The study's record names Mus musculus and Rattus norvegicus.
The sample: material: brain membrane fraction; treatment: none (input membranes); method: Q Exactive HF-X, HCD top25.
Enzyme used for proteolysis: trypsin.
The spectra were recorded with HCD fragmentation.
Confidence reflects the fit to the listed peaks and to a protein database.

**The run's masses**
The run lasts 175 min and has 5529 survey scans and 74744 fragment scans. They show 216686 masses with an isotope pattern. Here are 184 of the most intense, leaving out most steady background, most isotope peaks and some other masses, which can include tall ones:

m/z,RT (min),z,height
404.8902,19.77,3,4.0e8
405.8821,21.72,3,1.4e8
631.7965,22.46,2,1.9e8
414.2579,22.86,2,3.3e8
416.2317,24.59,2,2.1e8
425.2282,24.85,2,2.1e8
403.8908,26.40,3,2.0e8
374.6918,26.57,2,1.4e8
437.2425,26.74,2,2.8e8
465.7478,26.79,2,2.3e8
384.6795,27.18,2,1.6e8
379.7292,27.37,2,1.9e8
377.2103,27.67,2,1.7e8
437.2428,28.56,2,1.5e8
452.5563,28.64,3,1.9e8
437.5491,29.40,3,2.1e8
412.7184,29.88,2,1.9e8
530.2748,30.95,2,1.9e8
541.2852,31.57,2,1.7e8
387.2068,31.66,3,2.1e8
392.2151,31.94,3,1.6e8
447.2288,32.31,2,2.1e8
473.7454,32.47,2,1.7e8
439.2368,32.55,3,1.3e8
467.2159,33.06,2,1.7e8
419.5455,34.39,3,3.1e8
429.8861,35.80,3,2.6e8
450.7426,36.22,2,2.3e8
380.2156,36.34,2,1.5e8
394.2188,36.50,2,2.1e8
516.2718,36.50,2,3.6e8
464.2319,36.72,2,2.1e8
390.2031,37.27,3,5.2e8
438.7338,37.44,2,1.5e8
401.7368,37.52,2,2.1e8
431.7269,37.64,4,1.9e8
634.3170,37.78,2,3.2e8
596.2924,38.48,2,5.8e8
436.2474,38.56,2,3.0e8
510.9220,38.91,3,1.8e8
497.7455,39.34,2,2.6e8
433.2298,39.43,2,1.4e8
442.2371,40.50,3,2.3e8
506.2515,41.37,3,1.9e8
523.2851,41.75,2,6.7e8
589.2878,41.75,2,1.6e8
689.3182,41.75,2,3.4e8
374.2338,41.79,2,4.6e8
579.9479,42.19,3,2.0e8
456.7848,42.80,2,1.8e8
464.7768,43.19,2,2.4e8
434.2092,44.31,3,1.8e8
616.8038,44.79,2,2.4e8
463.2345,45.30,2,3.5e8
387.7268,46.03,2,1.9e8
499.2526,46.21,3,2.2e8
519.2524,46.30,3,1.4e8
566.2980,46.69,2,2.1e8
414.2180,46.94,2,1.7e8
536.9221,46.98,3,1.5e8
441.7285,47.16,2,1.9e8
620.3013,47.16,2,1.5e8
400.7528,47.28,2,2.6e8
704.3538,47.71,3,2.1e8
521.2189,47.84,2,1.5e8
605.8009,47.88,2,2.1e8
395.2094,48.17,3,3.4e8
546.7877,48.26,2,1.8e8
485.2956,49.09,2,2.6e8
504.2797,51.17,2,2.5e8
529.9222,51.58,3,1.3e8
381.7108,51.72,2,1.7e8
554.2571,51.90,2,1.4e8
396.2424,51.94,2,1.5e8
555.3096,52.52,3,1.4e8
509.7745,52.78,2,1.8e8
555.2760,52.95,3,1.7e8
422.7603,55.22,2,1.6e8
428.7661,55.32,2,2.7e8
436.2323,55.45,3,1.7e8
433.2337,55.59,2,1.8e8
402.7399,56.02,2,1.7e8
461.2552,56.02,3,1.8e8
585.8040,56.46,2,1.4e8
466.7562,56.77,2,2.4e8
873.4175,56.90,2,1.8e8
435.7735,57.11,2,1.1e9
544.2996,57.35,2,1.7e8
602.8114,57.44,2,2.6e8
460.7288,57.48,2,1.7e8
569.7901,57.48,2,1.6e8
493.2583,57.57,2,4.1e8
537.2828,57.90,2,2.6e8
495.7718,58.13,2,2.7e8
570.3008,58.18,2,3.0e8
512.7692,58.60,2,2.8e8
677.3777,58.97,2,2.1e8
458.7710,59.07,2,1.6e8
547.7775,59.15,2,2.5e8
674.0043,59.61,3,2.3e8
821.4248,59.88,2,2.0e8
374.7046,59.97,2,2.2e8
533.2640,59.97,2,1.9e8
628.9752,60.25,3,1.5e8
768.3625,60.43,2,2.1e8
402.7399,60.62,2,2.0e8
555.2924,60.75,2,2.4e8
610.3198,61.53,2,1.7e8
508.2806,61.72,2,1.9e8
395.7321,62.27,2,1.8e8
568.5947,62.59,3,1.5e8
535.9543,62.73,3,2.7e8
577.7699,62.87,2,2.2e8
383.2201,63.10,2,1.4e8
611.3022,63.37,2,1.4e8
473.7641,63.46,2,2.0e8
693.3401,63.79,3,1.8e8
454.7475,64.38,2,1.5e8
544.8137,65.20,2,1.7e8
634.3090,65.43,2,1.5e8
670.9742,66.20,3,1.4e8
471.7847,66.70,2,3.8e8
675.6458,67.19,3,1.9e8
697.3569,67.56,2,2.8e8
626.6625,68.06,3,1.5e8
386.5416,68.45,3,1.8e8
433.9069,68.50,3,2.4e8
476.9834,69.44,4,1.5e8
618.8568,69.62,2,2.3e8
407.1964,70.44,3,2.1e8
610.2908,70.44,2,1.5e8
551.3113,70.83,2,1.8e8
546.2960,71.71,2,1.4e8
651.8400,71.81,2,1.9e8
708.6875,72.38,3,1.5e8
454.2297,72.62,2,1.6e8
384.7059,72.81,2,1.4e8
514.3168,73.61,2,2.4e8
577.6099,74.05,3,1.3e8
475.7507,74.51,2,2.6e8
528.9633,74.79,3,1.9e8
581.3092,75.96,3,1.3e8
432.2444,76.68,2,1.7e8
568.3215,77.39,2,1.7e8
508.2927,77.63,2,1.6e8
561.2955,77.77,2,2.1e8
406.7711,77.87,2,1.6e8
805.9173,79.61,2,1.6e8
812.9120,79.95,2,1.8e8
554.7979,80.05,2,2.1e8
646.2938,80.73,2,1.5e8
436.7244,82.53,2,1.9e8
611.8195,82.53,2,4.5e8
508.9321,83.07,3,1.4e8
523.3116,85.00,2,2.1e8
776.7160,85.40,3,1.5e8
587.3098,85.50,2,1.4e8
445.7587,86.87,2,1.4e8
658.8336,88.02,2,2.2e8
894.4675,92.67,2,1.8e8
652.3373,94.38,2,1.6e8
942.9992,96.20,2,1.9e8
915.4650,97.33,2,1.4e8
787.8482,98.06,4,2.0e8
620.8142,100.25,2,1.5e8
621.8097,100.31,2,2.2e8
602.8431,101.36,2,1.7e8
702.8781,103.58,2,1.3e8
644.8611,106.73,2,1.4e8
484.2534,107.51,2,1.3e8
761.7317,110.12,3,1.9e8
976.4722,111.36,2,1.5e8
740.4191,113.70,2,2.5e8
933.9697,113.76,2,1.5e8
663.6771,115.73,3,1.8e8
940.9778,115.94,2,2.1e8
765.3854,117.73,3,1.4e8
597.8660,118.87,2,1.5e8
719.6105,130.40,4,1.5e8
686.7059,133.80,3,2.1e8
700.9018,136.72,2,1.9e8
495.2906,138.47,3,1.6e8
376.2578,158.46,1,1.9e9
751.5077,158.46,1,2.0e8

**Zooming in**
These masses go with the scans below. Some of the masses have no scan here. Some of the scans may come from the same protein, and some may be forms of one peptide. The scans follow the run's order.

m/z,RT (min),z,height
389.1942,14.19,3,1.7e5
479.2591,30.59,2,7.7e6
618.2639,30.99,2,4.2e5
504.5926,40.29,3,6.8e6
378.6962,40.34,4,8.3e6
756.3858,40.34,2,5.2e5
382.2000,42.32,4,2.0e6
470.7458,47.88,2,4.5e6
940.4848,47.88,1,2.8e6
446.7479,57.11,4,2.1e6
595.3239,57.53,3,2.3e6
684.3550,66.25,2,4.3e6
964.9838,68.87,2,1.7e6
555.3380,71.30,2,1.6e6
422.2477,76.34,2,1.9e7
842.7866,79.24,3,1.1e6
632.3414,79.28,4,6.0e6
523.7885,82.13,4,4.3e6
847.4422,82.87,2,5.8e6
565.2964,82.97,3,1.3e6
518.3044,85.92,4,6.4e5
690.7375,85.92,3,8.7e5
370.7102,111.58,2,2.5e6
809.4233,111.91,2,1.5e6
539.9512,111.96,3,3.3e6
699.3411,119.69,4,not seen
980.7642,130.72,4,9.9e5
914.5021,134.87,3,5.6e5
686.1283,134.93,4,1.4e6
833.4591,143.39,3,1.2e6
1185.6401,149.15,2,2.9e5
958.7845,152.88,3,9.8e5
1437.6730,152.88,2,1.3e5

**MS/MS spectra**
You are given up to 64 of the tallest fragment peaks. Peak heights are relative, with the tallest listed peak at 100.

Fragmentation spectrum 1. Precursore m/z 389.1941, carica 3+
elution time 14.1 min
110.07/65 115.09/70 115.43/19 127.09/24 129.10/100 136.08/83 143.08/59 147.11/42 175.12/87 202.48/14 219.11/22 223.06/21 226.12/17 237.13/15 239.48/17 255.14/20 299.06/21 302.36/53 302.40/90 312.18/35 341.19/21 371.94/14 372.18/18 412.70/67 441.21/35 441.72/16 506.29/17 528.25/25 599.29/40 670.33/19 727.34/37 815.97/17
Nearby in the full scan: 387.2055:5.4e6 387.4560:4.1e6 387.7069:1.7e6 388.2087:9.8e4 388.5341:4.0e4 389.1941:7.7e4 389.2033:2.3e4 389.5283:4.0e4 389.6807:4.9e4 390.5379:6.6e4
Proposed sequence: AAAAGPGAASEHR
Match probability: 0.99
Fragment annotation: 110.07 [Imm-H], 115.09 [a2], 143.08 [b2], 175.12 [y1], 226.12 [internal-AGP], 312.18 [y2], 412.70 [y8++], 441.21 [y3], 528.25 [y4], 599.29 [y5], 670.33 [y6], 727.34 [y7]

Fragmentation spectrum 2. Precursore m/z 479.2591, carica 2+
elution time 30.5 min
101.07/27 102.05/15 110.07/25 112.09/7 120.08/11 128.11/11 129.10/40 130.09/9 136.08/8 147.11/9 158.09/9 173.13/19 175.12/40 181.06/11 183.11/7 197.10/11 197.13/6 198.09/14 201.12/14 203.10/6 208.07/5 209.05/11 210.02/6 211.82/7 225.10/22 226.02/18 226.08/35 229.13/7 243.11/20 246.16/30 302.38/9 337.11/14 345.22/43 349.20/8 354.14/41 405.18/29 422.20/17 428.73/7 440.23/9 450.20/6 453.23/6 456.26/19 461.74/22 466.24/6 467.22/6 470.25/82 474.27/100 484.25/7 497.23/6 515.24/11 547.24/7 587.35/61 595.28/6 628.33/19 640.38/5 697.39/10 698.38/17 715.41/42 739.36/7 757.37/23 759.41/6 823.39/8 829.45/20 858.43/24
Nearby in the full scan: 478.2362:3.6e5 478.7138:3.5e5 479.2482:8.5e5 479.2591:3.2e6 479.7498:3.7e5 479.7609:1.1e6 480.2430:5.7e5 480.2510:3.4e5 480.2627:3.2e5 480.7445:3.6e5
Proposed sequence: QNQIEVAR
Match probability: 0.99
Fragment annotation: 101.07 [a1], 102.05 [Imm-E], 112.09 [Imm-R-NH3], 158.09 [y1-NH3], 175.12 [y1], 225.10 [b2-H2O], 226.08 [b2-NH3], 229.13 [y2-NH3], 243.11 [b2], 246.16 [y2], 345.22 [y3], 349.20 [y6-H2O++], 354.14 [b3-NH3], 456.26 [y4-H2O], 466.24 [b4-H2O], 467.22 [b4-NH3], 470.25 [parent-H2O++], 474.27 [y4], 484.25 [b4], 587.35 [y5], 595.28 [b5-H2O], 697.39 [y6-H2O], 698.38 [y6-NH3], 715.41 [y6], 829.45 [y7]

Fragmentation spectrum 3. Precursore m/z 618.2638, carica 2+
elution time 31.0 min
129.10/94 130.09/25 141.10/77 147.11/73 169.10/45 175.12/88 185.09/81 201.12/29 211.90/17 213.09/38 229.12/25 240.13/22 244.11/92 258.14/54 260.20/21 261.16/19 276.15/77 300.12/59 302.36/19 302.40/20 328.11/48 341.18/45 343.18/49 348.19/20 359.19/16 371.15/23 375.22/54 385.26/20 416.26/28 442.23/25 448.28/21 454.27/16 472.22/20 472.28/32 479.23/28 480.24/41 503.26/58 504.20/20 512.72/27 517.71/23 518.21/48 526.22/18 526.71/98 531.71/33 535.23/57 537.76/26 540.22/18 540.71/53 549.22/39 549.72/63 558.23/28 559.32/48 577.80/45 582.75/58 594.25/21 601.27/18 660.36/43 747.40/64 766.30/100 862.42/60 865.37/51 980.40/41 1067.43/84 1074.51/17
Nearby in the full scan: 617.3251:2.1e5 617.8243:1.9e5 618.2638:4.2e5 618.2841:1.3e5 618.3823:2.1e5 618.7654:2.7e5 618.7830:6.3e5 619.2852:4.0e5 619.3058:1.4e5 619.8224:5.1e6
Proposed sequence: APSDVGDDMSNK
Match probability: 0.99
Fragment annotation: 129.10 [y1-H2O], 130.09 [y1-NH3], 141.10 [a2], 147.11 [y1], 169.10 [b2], 261.16 [y2], 300.12 [internal-PSD], 348.19 [y3], 371.15 [b4], 479.23 [y4], 582.75 [y11++], 594.25 [y5], 766.30 [y7], 865.37 [y8], 980.40 [y9], 1067.43 [y10]

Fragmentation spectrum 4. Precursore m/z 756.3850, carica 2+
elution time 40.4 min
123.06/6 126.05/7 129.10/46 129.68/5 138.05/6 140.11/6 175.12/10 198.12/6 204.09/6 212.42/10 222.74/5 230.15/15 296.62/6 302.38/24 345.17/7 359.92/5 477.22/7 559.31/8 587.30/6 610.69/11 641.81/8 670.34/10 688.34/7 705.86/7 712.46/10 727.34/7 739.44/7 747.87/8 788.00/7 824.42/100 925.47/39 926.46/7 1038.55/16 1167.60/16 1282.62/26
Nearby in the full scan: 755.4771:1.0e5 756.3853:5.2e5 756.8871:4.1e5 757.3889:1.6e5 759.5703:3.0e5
Proposed sequence: TKDELTPLHC[+57.0215]AAR
Match probability: 0.99
Fragment annotation: 175.12 [y1], 230.15 [b2], 345.17 [b3], 477.22 [y4], 559.31 [a5], 587.30 [b5], 641.81 [y11++], 670.34 [b6-H2O], 688.34 [b6], 705.86 [y12++], 747.87 [parent-NH3++], 824.42 [y7], 925.47 [y8], 1038.55 [y9], 1167.60 [y10], 1282.62 [y11]

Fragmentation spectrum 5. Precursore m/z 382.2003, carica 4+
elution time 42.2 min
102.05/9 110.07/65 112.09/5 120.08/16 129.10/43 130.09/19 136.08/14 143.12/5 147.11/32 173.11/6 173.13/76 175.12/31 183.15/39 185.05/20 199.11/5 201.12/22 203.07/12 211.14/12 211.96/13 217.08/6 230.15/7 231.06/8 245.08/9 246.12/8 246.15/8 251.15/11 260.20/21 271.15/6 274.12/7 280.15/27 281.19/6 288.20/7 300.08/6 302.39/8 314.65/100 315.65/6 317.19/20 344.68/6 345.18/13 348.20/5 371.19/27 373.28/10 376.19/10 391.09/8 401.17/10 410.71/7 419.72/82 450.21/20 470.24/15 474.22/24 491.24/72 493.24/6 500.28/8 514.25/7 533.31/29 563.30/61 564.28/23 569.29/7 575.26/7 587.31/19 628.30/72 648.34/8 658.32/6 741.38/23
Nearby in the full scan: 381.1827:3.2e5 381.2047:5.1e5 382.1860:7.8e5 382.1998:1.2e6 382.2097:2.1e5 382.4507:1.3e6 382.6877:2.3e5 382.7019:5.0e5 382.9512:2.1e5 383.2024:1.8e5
Against scan 4, the neutral mass is about 14.02 Da heavier. The peaks in common include scan 4's b2, b3, b5 and y1. Shifted by that mass: that scan's y4 to 491.24.
Proposed sequence: TKDELTPLHC[+71.0371]AAR
Match probability: 0.75
Other candidates: another sequence or form, 0.25
Fragment annotation: 102.05 [Imm-E], 110.07 [Imm-H], 112.09 [Imm-R-NH3], 175.12 [y1], 183.15 [internal-PL-CO], 199.11 [internal-TP], 211.14 [internal-PL], 217.08 [internal-DE-CO], 230.15 [b2], 245.08 [internal-DE], 246.12 [y4++], 246.15 [y2], 251.15 [internal-LH], 280.15 [y7+++], 314.65 [y5++], 317.19 [y3], 344.68 [b6++], 345.18 [b3], 348.20 [internal-PLH], 371.19 [y6++], 419.72 [y7++], 470.24 [y8++], 474.22 [b4], 491.24 [y4], 569.29 [b5-H2O], 587.31 [b5], 628.30 [y5], 741.38 [y6]

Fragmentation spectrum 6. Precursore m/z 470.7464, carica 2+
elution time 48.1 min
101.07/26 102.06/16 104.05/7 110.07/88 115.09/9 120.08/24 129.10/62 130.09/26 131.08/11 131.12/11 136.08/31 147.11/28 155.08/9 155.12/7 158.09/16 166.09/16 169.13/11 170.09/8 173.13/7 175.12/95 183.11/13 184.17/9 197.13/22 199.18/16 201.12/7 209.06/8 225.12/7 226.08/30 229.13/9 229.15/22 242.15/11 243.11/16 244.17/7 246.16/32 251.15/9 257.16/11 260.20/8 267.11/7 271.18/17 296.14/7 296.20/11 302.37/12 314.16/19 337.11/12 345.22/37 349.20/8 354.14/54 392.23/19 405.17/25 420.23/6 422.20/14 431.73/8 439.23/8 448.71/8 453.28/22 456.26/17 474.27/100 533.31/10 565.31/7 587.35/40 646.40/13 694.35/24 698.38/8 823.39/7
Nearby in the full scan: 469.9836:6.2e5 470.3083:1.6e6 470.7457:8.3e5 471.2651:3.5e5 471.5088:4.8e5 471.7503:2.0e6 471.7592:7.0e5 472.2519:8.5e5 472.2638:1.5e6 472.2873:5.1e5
Relative to scan 2, the neutral mass is about 17.03 Da lighter. The peaks in common include scan 2's y1, y2, y3, y4 and y5. Moved by the same mass: that scan's b2 to 226.08.
Proposed sequence: [-17.0265]-QNQIEVAR
Match probability: 0.99
Fragment annotation: 101.07 [Imm-Q], 102.06 [Imm-E], 158.09 [y1-NH3], 175.12 [y1], 209.06 [b2-NH3], 226.08 [b2], 229.13 [y2-NH3], 246.16 [y2], 337.11 [b3-NH3], 345.22 [y3], 349.20 [y6-H2O++], 354.14 [b3], 456.26 [y4-H2O], 474.27 [y4], 587.35 [y5], 698.38 [y6-NH3]

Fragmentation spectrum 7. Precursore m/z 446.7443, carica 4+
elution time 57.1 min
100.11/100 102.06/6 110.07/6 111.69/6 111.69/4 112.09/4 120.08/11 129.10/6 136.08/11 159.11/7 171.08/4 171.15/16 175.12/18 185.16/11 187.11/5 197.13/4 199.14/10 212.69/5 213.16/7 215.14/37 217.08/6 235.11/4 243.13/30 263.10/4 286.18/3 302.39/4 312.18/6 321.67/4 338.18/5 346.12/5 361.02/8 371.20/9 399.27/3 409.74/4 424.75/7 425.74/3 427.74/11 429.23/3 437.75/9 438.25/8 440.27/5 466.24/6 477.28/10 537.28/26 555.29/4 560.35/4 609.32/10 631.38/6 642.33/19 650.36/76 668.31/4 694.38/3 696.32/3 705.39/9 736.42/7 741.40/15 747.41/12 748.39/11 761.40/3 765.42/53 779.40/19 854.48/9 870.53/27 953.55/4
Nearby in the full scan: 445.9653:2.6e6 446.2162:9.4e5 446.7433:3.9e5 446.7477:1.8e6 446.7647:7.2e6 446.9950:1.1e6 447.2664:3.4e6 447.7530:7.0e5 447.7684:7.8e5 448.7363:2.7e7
Proposed sequence: VVTDETSVVLVSDKHR
Match probability: 0.99
Fragment annotation: 102.06 [Imm-E], 110.07 [Imm-H], 112.09 [Imm-R-NH3], 171.15 [a2], 175.12 [y1], 199.14 [b2], 286.18 [internal-SVV], 312.18 [y2], 321.67 [y5++], 346.12 [internal-TDE], 371.20 [y6++], 427.74 [y7++], 440.27 [y3], 477.28 [y8++], 537.28 [b15+++], 555.29 [y4], 642.33 [y5], 741.40 [y6], 854.48 [y7], 953.55 [y8]

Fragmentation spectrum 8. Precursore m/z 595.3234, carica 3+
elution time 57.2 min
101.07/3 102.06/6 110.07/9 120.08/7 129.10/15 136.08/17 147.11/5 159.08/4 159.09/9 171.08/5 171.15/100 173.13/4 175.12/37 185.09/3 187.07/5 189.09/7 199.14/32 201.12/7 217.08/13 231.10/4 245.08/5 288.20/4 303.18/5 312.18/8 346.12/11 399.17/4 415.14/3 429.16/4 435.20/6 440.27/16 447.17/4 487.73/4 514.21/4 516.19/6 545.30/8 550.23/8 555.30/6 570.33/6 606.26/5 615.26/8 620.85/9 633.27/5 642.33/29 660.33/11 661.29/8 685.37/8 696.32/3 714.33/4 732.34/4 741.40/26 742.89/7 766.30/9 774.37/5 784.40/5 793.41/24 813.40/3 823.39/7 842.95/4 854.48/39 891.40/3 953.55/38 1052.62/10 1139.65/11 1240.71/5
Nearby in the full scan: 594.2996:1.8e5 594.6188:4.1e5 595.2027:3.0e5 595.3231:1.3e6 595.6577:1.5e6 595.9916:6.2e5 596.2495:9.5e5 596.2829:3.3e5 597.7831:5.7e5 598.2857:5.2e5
Same neutral mass as scan 7, in a different charge state and at about the same time. Shared peaks include scan 7's y1, y2, y3, y4, y5, y6, y7 and y8.
Proposed sequence: VVTDETSVVLVSDKHR
Match probability: 0.99
Fragment annotation: 102.06 [Imm-E], 110.07 [Imm-H], 171.08 [internal-TS-H2O], 171.15 [a2], 173.13 [internal-VT-CO], 175.12 [y1], 189.09 [internal-TS], 199.14 [b2], 201.12 [internal-VT], 217.08 [internal-TD], 231.10 [internal-ET], 245.08 [internal-DE], 312.18 [y2], 346.12 [internal-TDE], 440.27 [y3], 447.17 [internal-TDET], 555.30 [y4], 570.33 [y10++], 620.85 [y11++], 642.33 [y5], 685.37 [y12++], 714.33 [b7-H2O], 732.34 [b7], 741.40 [y6], 742.89 [y13++], 784.40 [y14-H2O++], 793.41 [y14++], 813.40 [b8-H2O], 842.95 [y15++], 854.48 [y7], 953.55 [y8], 1052.62 [y9], 1139.65 [y10]

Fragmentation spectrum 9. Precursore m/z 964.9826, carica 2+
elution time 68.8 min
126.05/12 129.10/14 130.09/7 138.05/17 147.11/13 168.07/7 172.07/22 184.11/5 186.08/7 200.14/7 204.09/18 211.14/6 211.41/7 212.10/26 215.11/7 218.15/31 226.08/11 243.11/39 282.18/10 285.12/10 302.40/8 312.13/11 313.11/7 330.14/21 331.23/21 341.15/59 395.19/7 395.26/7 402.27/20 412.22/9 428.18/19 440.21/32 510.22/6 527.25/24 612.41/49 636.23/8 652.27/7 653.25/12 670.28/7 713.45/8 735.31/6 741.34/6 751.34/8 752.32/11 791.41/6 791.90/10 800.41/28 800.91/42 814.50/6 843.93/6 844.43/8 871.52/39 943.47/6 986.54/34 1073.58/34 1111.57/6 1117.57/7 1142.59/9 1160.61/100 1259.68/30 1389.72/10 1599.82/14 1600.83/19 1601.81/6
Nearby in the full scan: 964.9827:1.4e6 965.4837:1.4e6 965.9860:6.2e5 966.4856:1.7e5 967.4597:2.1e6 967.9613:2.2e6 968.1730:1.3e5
Proposed sequence: NGASPNEVSSN[+0.9840]GTTPLAIAK
Match probability: 0.99
Fragment annotation: 129.10 [y1-H2O], 130.09 [y1-NH3], 147.11 [y1], 172.07 [b2], 184.11 [internal-PN-CO], 200.14 [y2-H2O], 211.14 [internal-PL], 212.10 [internal-PN], 215.11 [a3], 218.15 [y2], 226.08 [b3-NH3], 243.11 [b3], 282.18 [internal-PLA], 312.13 [b4-H2O], 313.11 [b4-NH3], 330.14 [b4], 331.23 [y3], 341.15 [internal-PNE], 395.26 [internal-PLAI], 402.27 [y4], 428.18 [internal-SPNE], 440.21 [internal-PNEV], 527.25 [internal-PNEVS], 612.41 [y6], 652.27 [b7-H2O], 653.25 [b7-NH3], 670.28 [b7], 713.45 [y7], 751.34 [b8-H2O], 752.32 [b8-NH3], 791.41 [y16-H2O++], 791.90 [y16-NH3++], 800.41 [y16++], 800.91 [y16++ M+1], 814.50 [y8], 843.93 [y17++], 844.43 [y17++ M+1], 871.52 [y9], 986.54 [y10], 1073.58 [y11], 1160.61 [y12], 1259.68 [y13], 1599.82 [y16], 1600.83 [y16 M+1], 1601.81 [y16 M+2]

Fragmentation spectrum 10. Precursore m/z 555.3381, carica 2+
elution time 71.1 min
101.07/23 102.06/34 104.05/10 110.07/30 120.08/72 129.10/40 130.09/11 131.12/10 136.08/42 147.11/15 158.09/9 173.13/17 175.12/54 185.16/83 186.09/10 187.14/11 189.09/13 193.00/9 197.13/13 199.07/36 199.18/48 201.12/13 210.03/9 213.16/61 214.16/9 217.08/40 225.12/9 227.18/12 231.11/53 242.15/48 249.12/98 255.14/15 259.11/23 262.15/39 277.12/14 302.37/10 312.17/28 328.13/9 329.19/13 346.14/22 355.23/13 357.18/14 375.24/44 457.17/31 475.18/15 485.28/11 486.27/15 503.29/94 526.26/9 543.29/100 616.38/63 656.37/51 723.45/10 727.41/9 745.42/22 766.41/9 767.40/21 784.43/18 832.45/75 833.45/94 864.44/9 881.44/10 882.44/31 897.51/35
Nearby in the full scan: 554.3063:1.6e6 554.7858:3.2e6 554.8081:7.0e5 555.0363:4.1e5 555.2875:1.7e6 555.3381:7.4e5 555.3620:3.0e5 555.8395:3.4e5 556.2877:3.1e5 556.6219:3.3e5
Proposed sequence: unassigned

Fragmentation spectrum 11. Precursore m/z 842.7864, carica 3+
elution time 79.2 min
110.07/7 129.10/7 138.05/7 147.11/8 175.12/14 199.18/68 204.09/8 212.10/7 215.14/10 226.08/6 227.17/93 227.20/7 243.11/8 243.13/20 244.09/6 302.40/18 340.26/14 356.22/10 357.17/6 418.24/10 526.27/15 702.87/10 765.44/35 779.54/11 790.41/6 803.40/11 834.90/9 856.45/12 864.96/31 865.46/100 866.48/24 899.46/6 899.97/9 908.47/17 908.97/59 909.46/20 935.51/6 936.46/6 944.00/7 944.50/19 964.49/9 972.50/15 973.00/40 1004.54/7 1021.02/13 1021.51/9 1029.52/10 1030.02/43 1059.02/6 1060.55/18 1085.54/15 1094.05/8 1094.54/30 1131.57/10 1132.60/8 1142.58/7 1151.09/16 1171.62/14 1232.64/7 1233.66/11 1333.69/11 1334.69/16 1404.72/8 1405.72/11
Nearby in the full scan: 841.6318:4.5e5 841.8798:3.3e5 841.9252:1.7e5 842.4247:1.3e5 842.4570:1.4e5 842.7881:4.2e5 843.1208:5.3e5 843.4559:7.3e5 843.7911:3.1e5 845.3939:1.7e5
Proposed sequence: LLLENGASPNLATTAGHTPLHTAAR
Match probability: 0.99
Fragment annotation: 110.07 [Imm-H], 175.12 [y1], 199.18 [a2], 212.10 [internal-PN], 215.14 [internal-LE-CO], 226.08 [internal-EN-H2O], 227.17 [b2], 243.11 [internal-NGA], 243.13 [internal-LE], 244.09 [internal-EN], 340.26 [b3], 356.22 [internal-LLE], 357.17 [internal-LEN], 418.24 [y4], 702.87 [y14++], 765.44 [y7], 856.45 [y17-NH3++], 864.96 [y17++], 866.48 [y8], 899.46 [y18-H2O++], 899.97 [y18-NH3++], 908.47 [y18++], 944.00 [y19++], 972.50 [y20++], 1021.02 [y21-NH3++], 1029.52 [y21++], 1060.55 [y10], 1085.54 [y22-NH3++], 1094.05 [y22++], 1131.57 [y11], 1132.60 [b23-NH3++], 1232.64 [y12], 1233.66 [y12 M+1], 1333.69 [y13], 1334.69 [y13 M+1], 1404.72 [y14], 1405.72 [y14 M+1]

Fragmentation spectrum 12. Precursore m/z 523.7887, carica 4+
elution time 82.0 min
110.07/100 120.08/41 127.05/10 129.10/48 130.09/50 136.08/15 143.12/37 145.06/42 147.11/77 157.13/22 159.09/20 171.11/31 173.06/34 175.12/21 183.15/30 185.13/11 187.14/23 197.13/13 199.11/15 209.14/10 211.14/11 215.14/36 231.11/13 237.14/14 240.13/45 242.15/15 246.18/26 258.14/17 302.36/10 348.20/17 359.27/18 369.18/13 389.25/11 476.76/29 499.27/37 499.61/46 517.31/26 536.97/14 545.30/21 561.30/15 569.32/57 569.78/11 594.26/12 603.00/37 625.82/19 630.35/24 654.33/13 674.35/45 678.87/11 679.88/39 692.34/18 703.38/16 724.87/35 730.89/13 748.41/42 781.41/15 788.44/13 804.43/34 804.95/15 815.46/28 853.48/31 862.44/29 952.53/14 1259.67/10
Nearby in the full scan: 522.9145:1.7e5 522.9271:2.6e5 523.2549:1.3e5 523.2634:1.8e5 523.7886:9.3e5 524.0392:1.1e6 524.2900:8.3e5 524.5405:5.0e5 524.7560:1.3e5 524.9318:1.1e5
Proposed sequence: N[+0.9840]GLTPLHVAVHHNNLDIVK
Match probability: 0.80
Other candidates: another sequence or form, 0.20
Fragment annotation: 110.07 [Imm-H], 129.10 [y1-H2O], 130.09 [y1-NH3], 143.12 [internal-GL-CO], 145.06 [a2], 147.11 [y1], 171.11 [internal-GL], 173.06 [b2], 183.15 [internal-PL-CO], 187.14 [internal-LT-CO], 197.13 [internal-LT-H2O], 199.11 [internal-TP], 209.14 [internal-HV-CO], 211.14 [internal-PL], 215.14 [internal-LT], 237.14 [internal-HV], 246.18 [y2], 258.14 [a3], 348.20 [internal-PLH], 359.27 [y3], 369.18 [b4-H2O], 476.76 [y8++], 499.27 [y13+++], 499.61 [y13+++ M+1], 536.97 [y14+++], 545.30 [y9++], 569.32 [y15+++], 603.00 [y16+++], 630.35 [y11++], 679.88 [y12++], 748.41 [y13++], 804.95 [y14++], 815.46 [y7], 853.48 [y15++], 952.53 [y8], 1259.67 [y11]

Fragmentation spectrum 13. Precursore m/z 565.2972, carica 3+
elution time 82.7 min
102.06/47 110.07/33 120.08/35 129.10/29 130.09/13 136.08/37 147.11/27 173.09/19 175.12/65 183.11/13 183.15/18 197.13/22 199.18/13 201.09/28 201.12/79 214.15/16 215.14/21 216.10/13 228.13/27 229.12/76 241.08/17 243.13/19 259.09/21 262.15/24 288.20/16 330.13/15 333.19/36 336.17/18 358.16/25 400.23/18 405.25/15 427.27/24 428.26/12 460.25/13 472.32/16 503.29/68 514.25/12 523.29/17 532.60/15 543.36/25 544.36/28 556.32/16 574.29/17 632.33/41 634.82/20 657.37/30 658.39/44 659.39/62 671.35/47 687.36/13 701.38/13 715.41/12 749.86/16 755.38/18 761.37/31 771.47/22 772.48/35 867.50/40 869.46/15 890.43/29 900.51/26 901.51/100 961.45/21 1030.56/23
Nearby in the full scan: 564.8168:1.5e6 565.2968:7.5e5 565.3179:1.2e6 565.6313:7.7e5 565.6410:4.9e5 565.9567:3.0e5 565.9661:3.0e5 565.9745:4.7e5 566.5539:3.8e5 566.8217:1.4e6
Proposed sequence: LNTPPPLAEEEGLASR
Match probability: 0.99
Fragment annotation: 102.06 [Imm-E], 175.12 [y1], 228.13 [b2], 262.15 [y2], 330.13 [internal-AEE], 333.19 [y3], 405.25 [internal-PPPL], 428.26 [y4-H2O], 503.29 [y5], 523.29 [b5], 632.33 [y6], 634.82 [y12++], 715.41 [b7-H2O], 761.37 [y7], 890.43 [y8], 961.45 [y9]
Probable second peptide in the scan: VEEIDAAILR (2+, m/z 564.82): 229.12 [b2], 288.20 [y2], 358.16 [b3], 472.32 [y4], 543.36 [y5], 658.39 [y6], 771.47 [y7], 900.51 [y8]

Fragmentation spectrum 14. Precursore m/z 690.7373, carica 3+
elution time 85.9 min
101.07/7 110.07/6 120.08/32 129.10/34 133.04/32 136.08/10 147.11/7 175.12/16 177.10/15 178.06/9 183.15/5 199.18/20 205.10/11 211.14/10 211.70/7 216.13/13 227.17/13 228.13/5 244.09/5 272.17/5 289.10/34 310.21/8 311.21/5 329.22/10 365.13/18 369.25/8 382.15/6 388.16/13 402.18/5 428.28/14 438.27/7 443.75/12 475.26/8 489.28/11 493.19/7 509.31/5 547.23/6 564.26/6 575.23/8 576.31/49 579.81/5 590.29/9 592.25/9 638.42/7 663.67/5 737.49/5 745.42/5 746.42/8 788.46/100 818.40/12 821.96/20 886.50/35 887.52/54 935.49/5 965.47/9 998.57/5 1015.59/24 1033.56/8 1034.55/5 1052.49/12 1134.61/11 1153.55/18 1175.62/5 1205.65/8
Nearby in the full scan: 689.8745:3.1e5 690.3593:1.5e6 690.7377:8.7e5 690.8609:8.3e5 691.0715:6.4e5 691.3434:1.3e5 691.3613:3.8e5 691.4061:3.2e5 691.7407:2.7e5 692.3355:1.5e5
Proposed sequence: SKLVPLVQATFPENAVTKK
Match probability: 0.99
Fragment annotation: 101.07 [Imm-Q], 120.08 [Imm-F], 129.10 [y1-H2O], 147.11 [y1], 216.13 [b2], 310.21 [internal-LVP], 311.21 [b3-H2O], 329.22 [b3], 369.25 [b7++], 428.28 [b4], 438.27 [internal-PLVQ], 443.75 [y8++], 509.31 [internal-PLVQA], 638.42 [b6], 737.49 [b7], 821.96 [y15++], 886.50 [y8], 1033.56 [y9], 1034.55 [y9 M+1], 1134.61 [y10], 1205.65 [y11]

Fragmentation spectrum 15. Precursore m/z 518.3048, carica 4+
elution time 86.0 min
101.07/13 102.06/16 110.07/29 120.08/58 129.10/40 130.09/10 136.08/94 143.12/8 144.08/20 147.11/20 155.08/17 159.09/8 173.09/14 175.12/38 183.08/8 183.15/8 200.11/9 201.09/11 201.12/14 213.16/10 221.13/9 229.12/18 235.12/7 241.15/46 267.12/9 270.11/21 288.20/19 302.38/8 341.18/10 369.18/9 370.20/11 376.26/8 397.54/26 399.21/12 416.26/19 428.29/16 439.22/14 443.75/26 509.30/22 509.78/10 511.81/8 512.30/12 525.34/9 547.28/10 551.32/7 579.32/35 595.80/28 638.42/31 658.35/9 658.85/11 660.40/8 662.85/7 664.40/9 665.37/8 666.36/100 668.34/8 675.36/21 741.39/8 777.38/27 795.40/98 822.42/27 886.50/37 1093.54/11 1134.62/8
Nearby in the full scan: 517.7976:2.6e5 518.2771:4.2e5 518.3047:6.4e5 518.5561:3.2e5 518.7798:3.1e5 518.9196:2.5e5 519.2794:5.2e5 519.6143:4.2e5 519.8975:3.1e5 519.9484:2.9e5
The same neutral mass as scan 14, at another charge and at about the same time. Recurring here: scan 14's b4, b6, y1, y8, y8++ and y10.
Proposed sequence: SKLVPLVQATFPENAVTKK
Match probability: 0.90
Fragment annotation: 101.07 [Imm-Q], 102.06 [Imm-E], 120.08 [Imm-F], 129.10 [y1-H2O], 130.09 [y1-NH3], 147.11 [y1], 376.26 [y3], 428.29 [b4], 443.75 [y8++], 525.34 [b5], 638.42 [b6], 658.35 [y12-H2O++], 658.85 [y12-NH3++], 660.40 [y6], 886.50 [y8], 1134.62 [y10]

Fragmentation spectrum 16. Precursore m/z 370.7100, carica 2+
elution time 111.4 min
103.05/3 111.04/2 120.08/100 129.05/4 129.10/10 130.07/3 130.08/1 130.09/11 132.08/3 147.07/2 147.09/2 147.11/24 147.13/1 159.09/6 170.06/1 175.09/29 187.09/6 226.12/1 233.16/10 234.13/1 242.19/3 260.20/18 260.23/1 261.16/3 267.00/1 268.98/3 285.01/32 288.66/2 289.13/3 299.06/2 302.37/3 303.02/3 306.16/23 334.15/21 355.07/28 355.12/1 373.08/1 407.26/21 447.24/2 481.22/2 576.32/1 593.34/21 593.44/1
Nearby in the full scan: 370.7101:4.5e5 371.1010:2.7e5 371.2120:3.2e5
Proposed sequence: none found

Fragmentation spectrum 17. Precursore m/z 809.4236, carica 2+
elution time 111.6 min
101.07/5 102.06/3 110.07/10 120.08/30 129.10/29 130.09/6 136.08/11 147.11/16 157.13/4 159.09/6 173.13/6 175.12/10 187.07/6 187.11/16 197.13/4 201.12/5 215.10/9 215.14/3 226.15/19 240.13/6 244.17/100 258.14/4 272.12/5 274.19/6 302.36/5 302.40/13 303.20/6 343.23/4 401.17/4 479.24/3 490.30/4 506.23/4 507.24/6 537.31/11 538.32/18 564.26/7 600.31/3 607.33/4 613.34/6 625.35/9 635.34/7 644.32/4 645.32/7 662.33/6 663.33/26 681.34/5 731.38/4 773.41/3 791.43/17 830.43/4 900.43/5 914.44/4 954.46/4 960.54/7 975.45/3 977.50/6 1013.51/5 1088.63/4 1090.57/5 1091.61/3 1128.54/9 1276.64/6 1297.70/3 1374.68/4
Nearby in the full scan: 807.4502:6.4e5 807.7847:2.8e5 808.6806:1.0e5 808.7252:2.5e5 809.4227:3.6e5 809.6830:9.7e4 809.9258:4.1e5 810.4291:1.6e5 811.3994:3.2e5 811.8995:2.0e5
Proposed sequence: DVGEEKELLDFVPK
Match probability: 0.99
Fragment annotation: 102.06 [Imm-E], 120.08 [Imm-F], 129.10 [y1-H2O], 130.09 [y1-NH3], 147.11 [y1], 187.11 [a2], 215.10 [b2], 226.15 [y2-H2O], 244.17 [y2], 272.12 [b3], 343.23 [y3], 401.17 [b4], 490.30 [y4], 900.43 [b8], 960.54 [y8], 1013.51 [b9], 1088.63 [y9], 1128.54 [b10], 1374.68 [b12]

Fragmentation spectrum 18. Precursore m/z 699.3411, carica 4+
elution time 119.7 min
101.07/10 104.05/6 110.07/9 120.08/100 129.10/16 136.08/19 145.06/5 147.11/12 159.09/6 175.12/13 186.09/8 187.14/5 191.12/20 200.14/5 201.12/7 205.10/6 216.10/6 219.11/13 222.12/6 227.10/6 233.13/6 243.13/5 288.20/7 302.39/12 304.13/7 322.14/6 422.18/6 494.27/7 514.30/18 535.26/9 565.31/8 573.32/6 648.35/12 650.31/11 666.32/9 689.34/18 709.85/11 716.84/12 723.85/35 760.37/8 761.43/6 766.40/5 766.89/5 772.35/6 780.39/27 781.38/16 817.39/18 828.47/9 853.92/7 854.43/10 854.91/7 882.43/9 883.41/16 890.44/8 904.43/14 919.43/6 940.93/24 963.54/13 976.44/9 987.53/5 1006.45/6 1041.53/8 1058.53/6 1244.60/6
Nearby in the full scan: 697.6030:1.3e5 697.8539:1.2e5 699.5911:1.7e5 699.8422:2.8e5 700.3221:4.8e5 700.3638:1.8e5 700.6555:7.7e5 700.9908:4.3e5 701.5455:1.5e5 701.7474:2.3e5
Proposed sequence: none found

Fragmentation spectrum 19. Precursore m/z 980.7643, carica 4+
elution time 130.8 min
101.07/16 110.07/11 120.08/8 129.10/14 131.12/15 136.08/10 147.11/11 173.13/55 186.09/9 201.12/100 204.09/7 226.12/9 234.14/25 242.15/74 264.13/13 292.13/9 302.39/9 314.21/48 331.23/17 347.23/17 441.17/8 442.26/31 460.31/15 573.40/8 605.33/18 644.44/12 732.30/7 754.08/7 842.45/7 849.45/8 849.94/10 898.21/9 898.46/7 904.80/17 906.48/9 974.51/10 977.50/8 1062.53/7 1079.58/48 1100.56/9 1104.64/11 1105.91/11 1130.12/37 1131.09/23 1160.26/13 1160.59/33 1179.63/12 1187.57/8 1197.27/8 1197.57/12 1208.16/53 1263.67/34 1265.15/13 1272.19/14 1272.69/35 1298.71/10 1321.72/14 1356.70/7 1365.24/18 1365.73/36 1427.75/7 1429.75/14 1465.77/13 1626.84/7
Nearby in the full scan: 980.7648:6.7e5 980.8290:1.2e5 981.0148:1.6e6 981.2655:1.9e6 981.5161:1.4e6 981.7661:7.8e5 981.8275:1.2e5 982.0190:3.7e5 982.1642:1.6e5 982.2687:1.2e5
Proposed sequence: SLLQYGGSANAESVQGVTPLHLAAQEGHTEMVALLLSK
Match probability: 0.99
Fragment annotation: 101.07 [Imm-Q], 110.07 [Imm-H], 129.10 [y1-H2O], 136.08 [Imm-Y], 147.11 [y1], 173.13 [a2], 186.09 [internal-AN], 201.12 [b2], 234.14 [y2], 242.15 [internal-LQ], 264.13 [internal-QY-CO], 292.13 [internal-QY], 314.21 [b3], 347.23 [y3], 442.26 [b4], 460.31 [y4], 573.40 [y5], 605.33 [b5], 644.44 [y6], 849.45 [y16++], 849.94 [y16++ M+1], 974.51 [y18++], 1062.53 [b11], 1079.58 [y20++], 1104.64 [y10], 1105.91 [y33+++], 1130.12 [y21++], 1160.26 [y34+++], 1160.59 [y34+++ M+1], 1179.63 [y22++], 1208.16 [y23++], 1263.67 [y24-NH3++], 1272.19 [y24++], 1272.69 [y24++ M+1], 1298.71 [y12], 1321.72 [y25++], 1356.70 [y26-NH3++], 1365.24 [y26++], 1365.73 [y26++ M+1], 1427.75 [y13], 1429.75 [y27++], 1626.84 [y15]

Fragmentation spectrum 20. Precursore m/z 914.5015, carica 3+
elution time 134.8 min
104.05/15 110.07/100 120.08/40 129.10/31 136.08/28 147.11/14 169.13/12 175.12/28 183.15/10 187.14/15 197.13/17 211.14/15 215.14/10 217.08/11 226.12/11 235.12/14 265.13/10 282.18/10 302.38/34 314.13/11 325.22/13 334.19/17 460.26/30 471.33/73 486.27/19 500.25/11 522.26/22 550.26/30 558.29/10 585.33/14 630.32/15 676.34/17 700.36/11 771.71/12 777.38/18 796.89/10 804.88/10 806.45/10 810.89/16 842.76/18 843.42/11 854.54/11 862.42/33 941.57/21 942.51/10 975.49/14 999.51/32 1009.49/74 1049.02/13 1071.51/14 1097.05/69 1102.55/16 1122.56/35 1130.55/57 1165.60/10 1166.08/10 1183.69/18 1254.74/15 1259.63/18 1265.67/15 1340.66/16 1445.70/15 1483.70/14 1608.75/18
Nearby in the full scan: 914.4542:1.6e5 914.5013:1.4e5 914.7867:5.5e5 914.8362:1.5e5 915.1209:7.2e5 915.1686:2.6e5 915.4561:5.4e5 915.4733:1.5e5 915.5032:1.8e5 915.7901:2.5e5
Proposed sequence: SRDIEVLEGMPLFAELSGNLVPVKK
Match probability: 0.90
Fragment annotation: 104.05 [Imm-M], 120.08 [Imm-F], 129.10 [y1-H2O], 147.11 [y1], 325.22 [internal-PVK], 471.33 [y4], 500.25 [b9++], 558.29 [internal-PLFAE], 700.36 [b6], 854.54 [y8], 941.57 [y9], 999.51 [b9], 1102.55 [a10], 1130.55 [b10], 1183.69 [y11], 1254.74 [y12], 1340.66 [b12]
Probable second peptide in the scan: SEPVHPFGLAVYGEHIFWTDWVR (3+, m/z 914.79): 175.12 [y1], 217.08 [b2], 314.13 [b3], 460.26 [y3], 550.26 [b5], 676.34 [y5], 862.42 [y6], 1009.49 [y7], 1122.56 [y8], 1259.63 [y9], 1445.70 [y11], 1483.70 [b14], 1608.75 [y12]

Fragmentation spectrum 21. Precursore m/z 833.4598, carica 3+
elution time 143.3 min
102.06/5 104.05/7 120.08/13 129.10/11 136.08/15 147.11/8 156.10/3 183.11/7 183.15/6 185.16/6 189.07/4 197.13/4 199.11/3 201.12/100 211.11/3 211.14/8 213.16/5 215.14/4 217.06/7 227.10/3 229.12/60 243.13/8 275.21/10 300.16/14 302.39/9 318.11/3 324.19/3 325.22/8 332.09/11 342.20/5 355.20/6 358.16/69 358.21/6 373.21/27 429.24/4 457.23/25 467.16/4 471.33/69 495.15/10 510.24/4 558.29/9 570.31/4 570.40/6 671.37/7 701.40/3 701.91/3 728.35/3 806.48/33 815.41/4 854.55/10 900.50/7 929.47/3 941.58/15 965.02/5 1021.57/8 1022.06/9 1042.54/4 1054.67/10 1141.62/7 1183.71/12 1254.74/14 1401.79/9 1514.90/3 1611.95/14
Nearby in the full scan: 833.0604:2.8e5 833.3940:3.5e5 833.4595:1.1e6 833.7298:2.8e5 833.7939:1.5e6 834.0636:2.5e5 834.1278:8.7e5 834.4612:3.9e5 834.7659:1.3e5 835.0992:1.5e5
Against scan 20, this peptide measures about 243.13 Da lighter. Shared peaks include scan 20's y1, y4, y8, y9, y11 and y12. Shifted by that mass: that scan's b6 to 457.23 (b4 here).
Proposed sequence: DIEVLEGMPLFAELSGNLVPVKK
Match probability: 0.99
Fragment annotation: 102.06 [Imm-E], 104.05 [Imm-M], 120.08 [Imm-F], 129.10 [y1-H2O], 147.11 [y1], 183.15 [internal-PL-CO], 185.16 [internal-VL-CO], 189.07 [internal-GM], 197.13 [internal-VP], 201.12 [a2], 211.11 [b2-H2O], 211.14 [internal-PL], 213.16 [internal-VL], 215.14 [internal-IE-CO], 229.12 [b2], 243.13 [internal-IE], 275.21 [y2], 300.16 [internal-LEG], 318.11 [internal-EGM], 324.19 [internal-IEV-H2O], 325.22 [internal-PVK], 342.20 [internal-IEV], 358.16 [b3], 358.21 [internal-PLF], 429.24 [a4], 457.23 [b4], 471.33 [y4], 558.29 [internal-PLFAE], 570.31 [b5], 570.40 [y5], 671.37 [internal-PLFAEL], 701.40 [y13++], 701.91 [y13++ M+1], 806.48 [y15++], 854.55 [y8], 900.50 [y17++], 941.58 [y9], 965.02 [y18++], 1021.57 [y19++], 1022.06 [y19++ M+1], 1054.67 [y10], 1183.71 [y11], 1254.74 [y12], 1401.79 [y13], 1514.90 [y14], 1611.95 [y15]

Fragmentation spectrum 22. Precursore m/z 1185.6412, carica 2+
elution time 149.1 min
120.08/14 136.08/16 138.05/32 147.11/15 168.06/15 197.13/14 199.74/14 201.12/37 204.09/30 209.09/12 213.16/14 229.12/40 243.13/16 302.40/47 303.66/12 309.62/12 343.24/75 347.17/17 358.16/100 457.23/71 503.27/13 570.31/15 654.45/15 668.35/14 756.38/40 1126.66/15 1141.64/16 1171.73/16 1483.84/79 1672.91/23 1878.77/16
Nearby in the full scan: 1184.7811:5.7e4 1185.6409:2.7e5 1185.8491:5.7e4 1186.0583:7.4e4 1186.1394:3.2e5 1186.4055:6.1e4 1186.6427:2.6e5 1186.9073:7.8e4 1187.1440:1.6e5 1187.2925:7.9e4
Against scan 21, this peptide measures about 128.09 Da lighter. Recurring here: that scan's b2, b3, b4, b5 and y1. Moved by the same mass: that scan's y4 to 343.24 (y3 here), y12 to 1126.66 (y11 here), y15 to 1483.84 (y14 here).
Proposed sequence: DIEVLEGMPLFAELSGNLVPVK
Match probability: 0.90
Fragment annotation: 120.08 [Imm-F], 147.11 [y1], 197.13 [internal-VP], 201.12 [a2], 213.16 [internal-VL], 229.12 [b2], 243.13 [internal-IE], 343.24 [y3], 358.16 [b3], 457.23 [b4], 570.31 [b5], 756.38 [b7], 1126.66 [y11], 1483.84 [y14]

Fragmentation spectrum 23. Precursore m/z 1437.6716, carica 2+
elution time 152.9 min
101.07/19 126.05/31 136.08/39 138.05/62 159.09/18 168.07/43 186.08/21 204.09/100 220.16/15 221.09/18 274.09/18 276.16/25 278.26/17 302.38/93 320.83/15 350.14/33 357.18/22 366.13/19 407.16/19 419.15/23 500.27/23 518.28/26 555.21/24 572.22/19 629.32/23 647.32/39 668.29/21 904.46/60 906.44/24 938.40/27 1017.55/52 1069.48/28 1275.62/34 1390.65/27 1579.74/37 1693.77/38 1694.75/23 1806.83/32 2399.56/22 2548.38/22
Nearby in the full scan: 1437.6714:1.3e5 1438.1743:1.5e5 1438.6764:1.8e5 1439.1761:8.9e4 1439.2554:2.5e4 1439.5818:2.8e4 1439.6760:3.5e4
Proposed sequence: YGESYLDQILNGMDEELGSLEELEK
Match probability: 0.90
Fragment annotation: 101.07 [Imm-Q], 136.08 [Imm-Y], 221.09 [b2], 276.16 [y2], 350.14 [b3], 357.18 [internal-LDQ], 419.15 [b4-H2O], 500.27 [y4-H2O], 518.28 [y4], 629.32 [y5-H2O], 647.32 [y5], 904.46 [y8], 938.40 [b8-H2O], 1017.55 [y9], 1069.48 [b9], 1275.62 [y11], 1390.65 [y12]

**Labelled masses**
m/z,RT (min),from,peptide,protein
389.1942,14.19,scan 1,AAAAGPGAASEHR,Agap1
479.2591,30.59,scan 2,QNQIEVAR,Ank1
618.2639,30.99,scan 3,APSDVGDDMSNK,Sdc4
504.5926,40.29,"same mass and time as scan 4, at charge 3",TKDELTPLHC[+57.0215]AAR,Ank1
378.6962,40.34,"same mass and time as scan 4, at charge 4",TKDELTPLHC[+57.0215]AAR,Ank1
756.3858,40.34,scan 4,TKDELTPLHC[+57.0215]AAR,Ank1
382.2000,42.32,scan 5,TKDELTPLHC[+71.0371]AAR (uncertain),"Ank1, if the peptide is right"
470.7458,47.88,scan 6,[-17.0265]-QNQIEVAR,Ank1
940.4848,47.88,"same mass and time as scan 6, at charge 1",[-17.0265]-QNQIEVAR,Ank1
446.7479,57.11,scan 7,VVTDETSVVLVSDKHR,Ank1
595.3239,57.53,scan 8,VVTDETSVVLVSDKHR,Ank1
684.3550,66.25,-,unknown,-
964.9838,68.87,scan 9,NGASPNEVSSN[+0.9840]GTTPLAIAK,Ank1
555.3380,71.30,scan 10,unknown,-
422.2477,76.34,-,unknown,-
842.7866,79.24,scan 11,LLLENGASPNLATTAGHTPLHTAAR,Ank1
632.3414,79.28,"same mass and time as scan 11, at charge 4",LLLENGASPNLATTAGHTPLHTAAR,Ank1
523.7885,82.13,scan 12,N[+0.9840]GLTPLHVAVHHNNLDIVK (uncertain),"Ank1, if the peptide is right"
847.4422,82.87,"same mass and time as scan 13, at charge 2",LNTPPPLAEEEGLASR,Ank1
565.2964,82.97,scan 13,LNTPPPLAEEEGLASR,Ank1
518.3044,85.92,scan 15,SKLVPLVQATFPENAVTKK,Ank1
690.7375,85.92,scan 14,SKLVPLVQATFPENAVTKK,Ank1
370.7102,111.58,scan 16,unknown,-
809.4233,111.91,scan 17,DVGEEKELLDFVPK,Ank1
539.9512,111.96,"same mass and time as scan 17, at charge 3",DVGEEKELLDFVPK,Ank1
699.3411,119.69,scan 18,unknown,-
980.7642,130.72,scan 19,SLLQYGGSANAESVQGVTPLHLAAQEGHTEMVALLLSK,Ank1
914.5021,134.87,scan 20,SRDIEVLEGMPLFAELSGNLVPVKK,Ank1
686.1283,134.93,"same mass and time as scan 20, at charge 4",SRDIEVLEGMPLFAELSGNLVPVKK,Ank1
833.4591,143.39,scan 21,DIEVLEGMPLFAELSGNLVPVKK,Ank1
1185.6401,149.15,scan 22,DIEVLEGMPLFAELSGNLVPVK,Ank1
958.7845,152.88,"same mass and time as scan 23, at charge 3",YGESYLDQILNGMDEELGSLEELEK,Ank1
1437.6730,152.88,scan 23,YGESYLDQILNGMDEELGSLEELEK,Ank1

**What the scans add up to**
- Scans 2, 4, 6, 7, 8, 9, 11, 13, 14, 15, 17, 19, 20, 21, 22 and 23: 13 peptides of Ankyrin-1 (Ank1, Q02357). These scans cover residues 265-277, 484-508, 608-653, 752-771, 784-799, 832-845, 955-970, 1020-1044, 1081-1099 and 1278-1302 of its 1862 residues. Scans 5 and 12 may belong here too.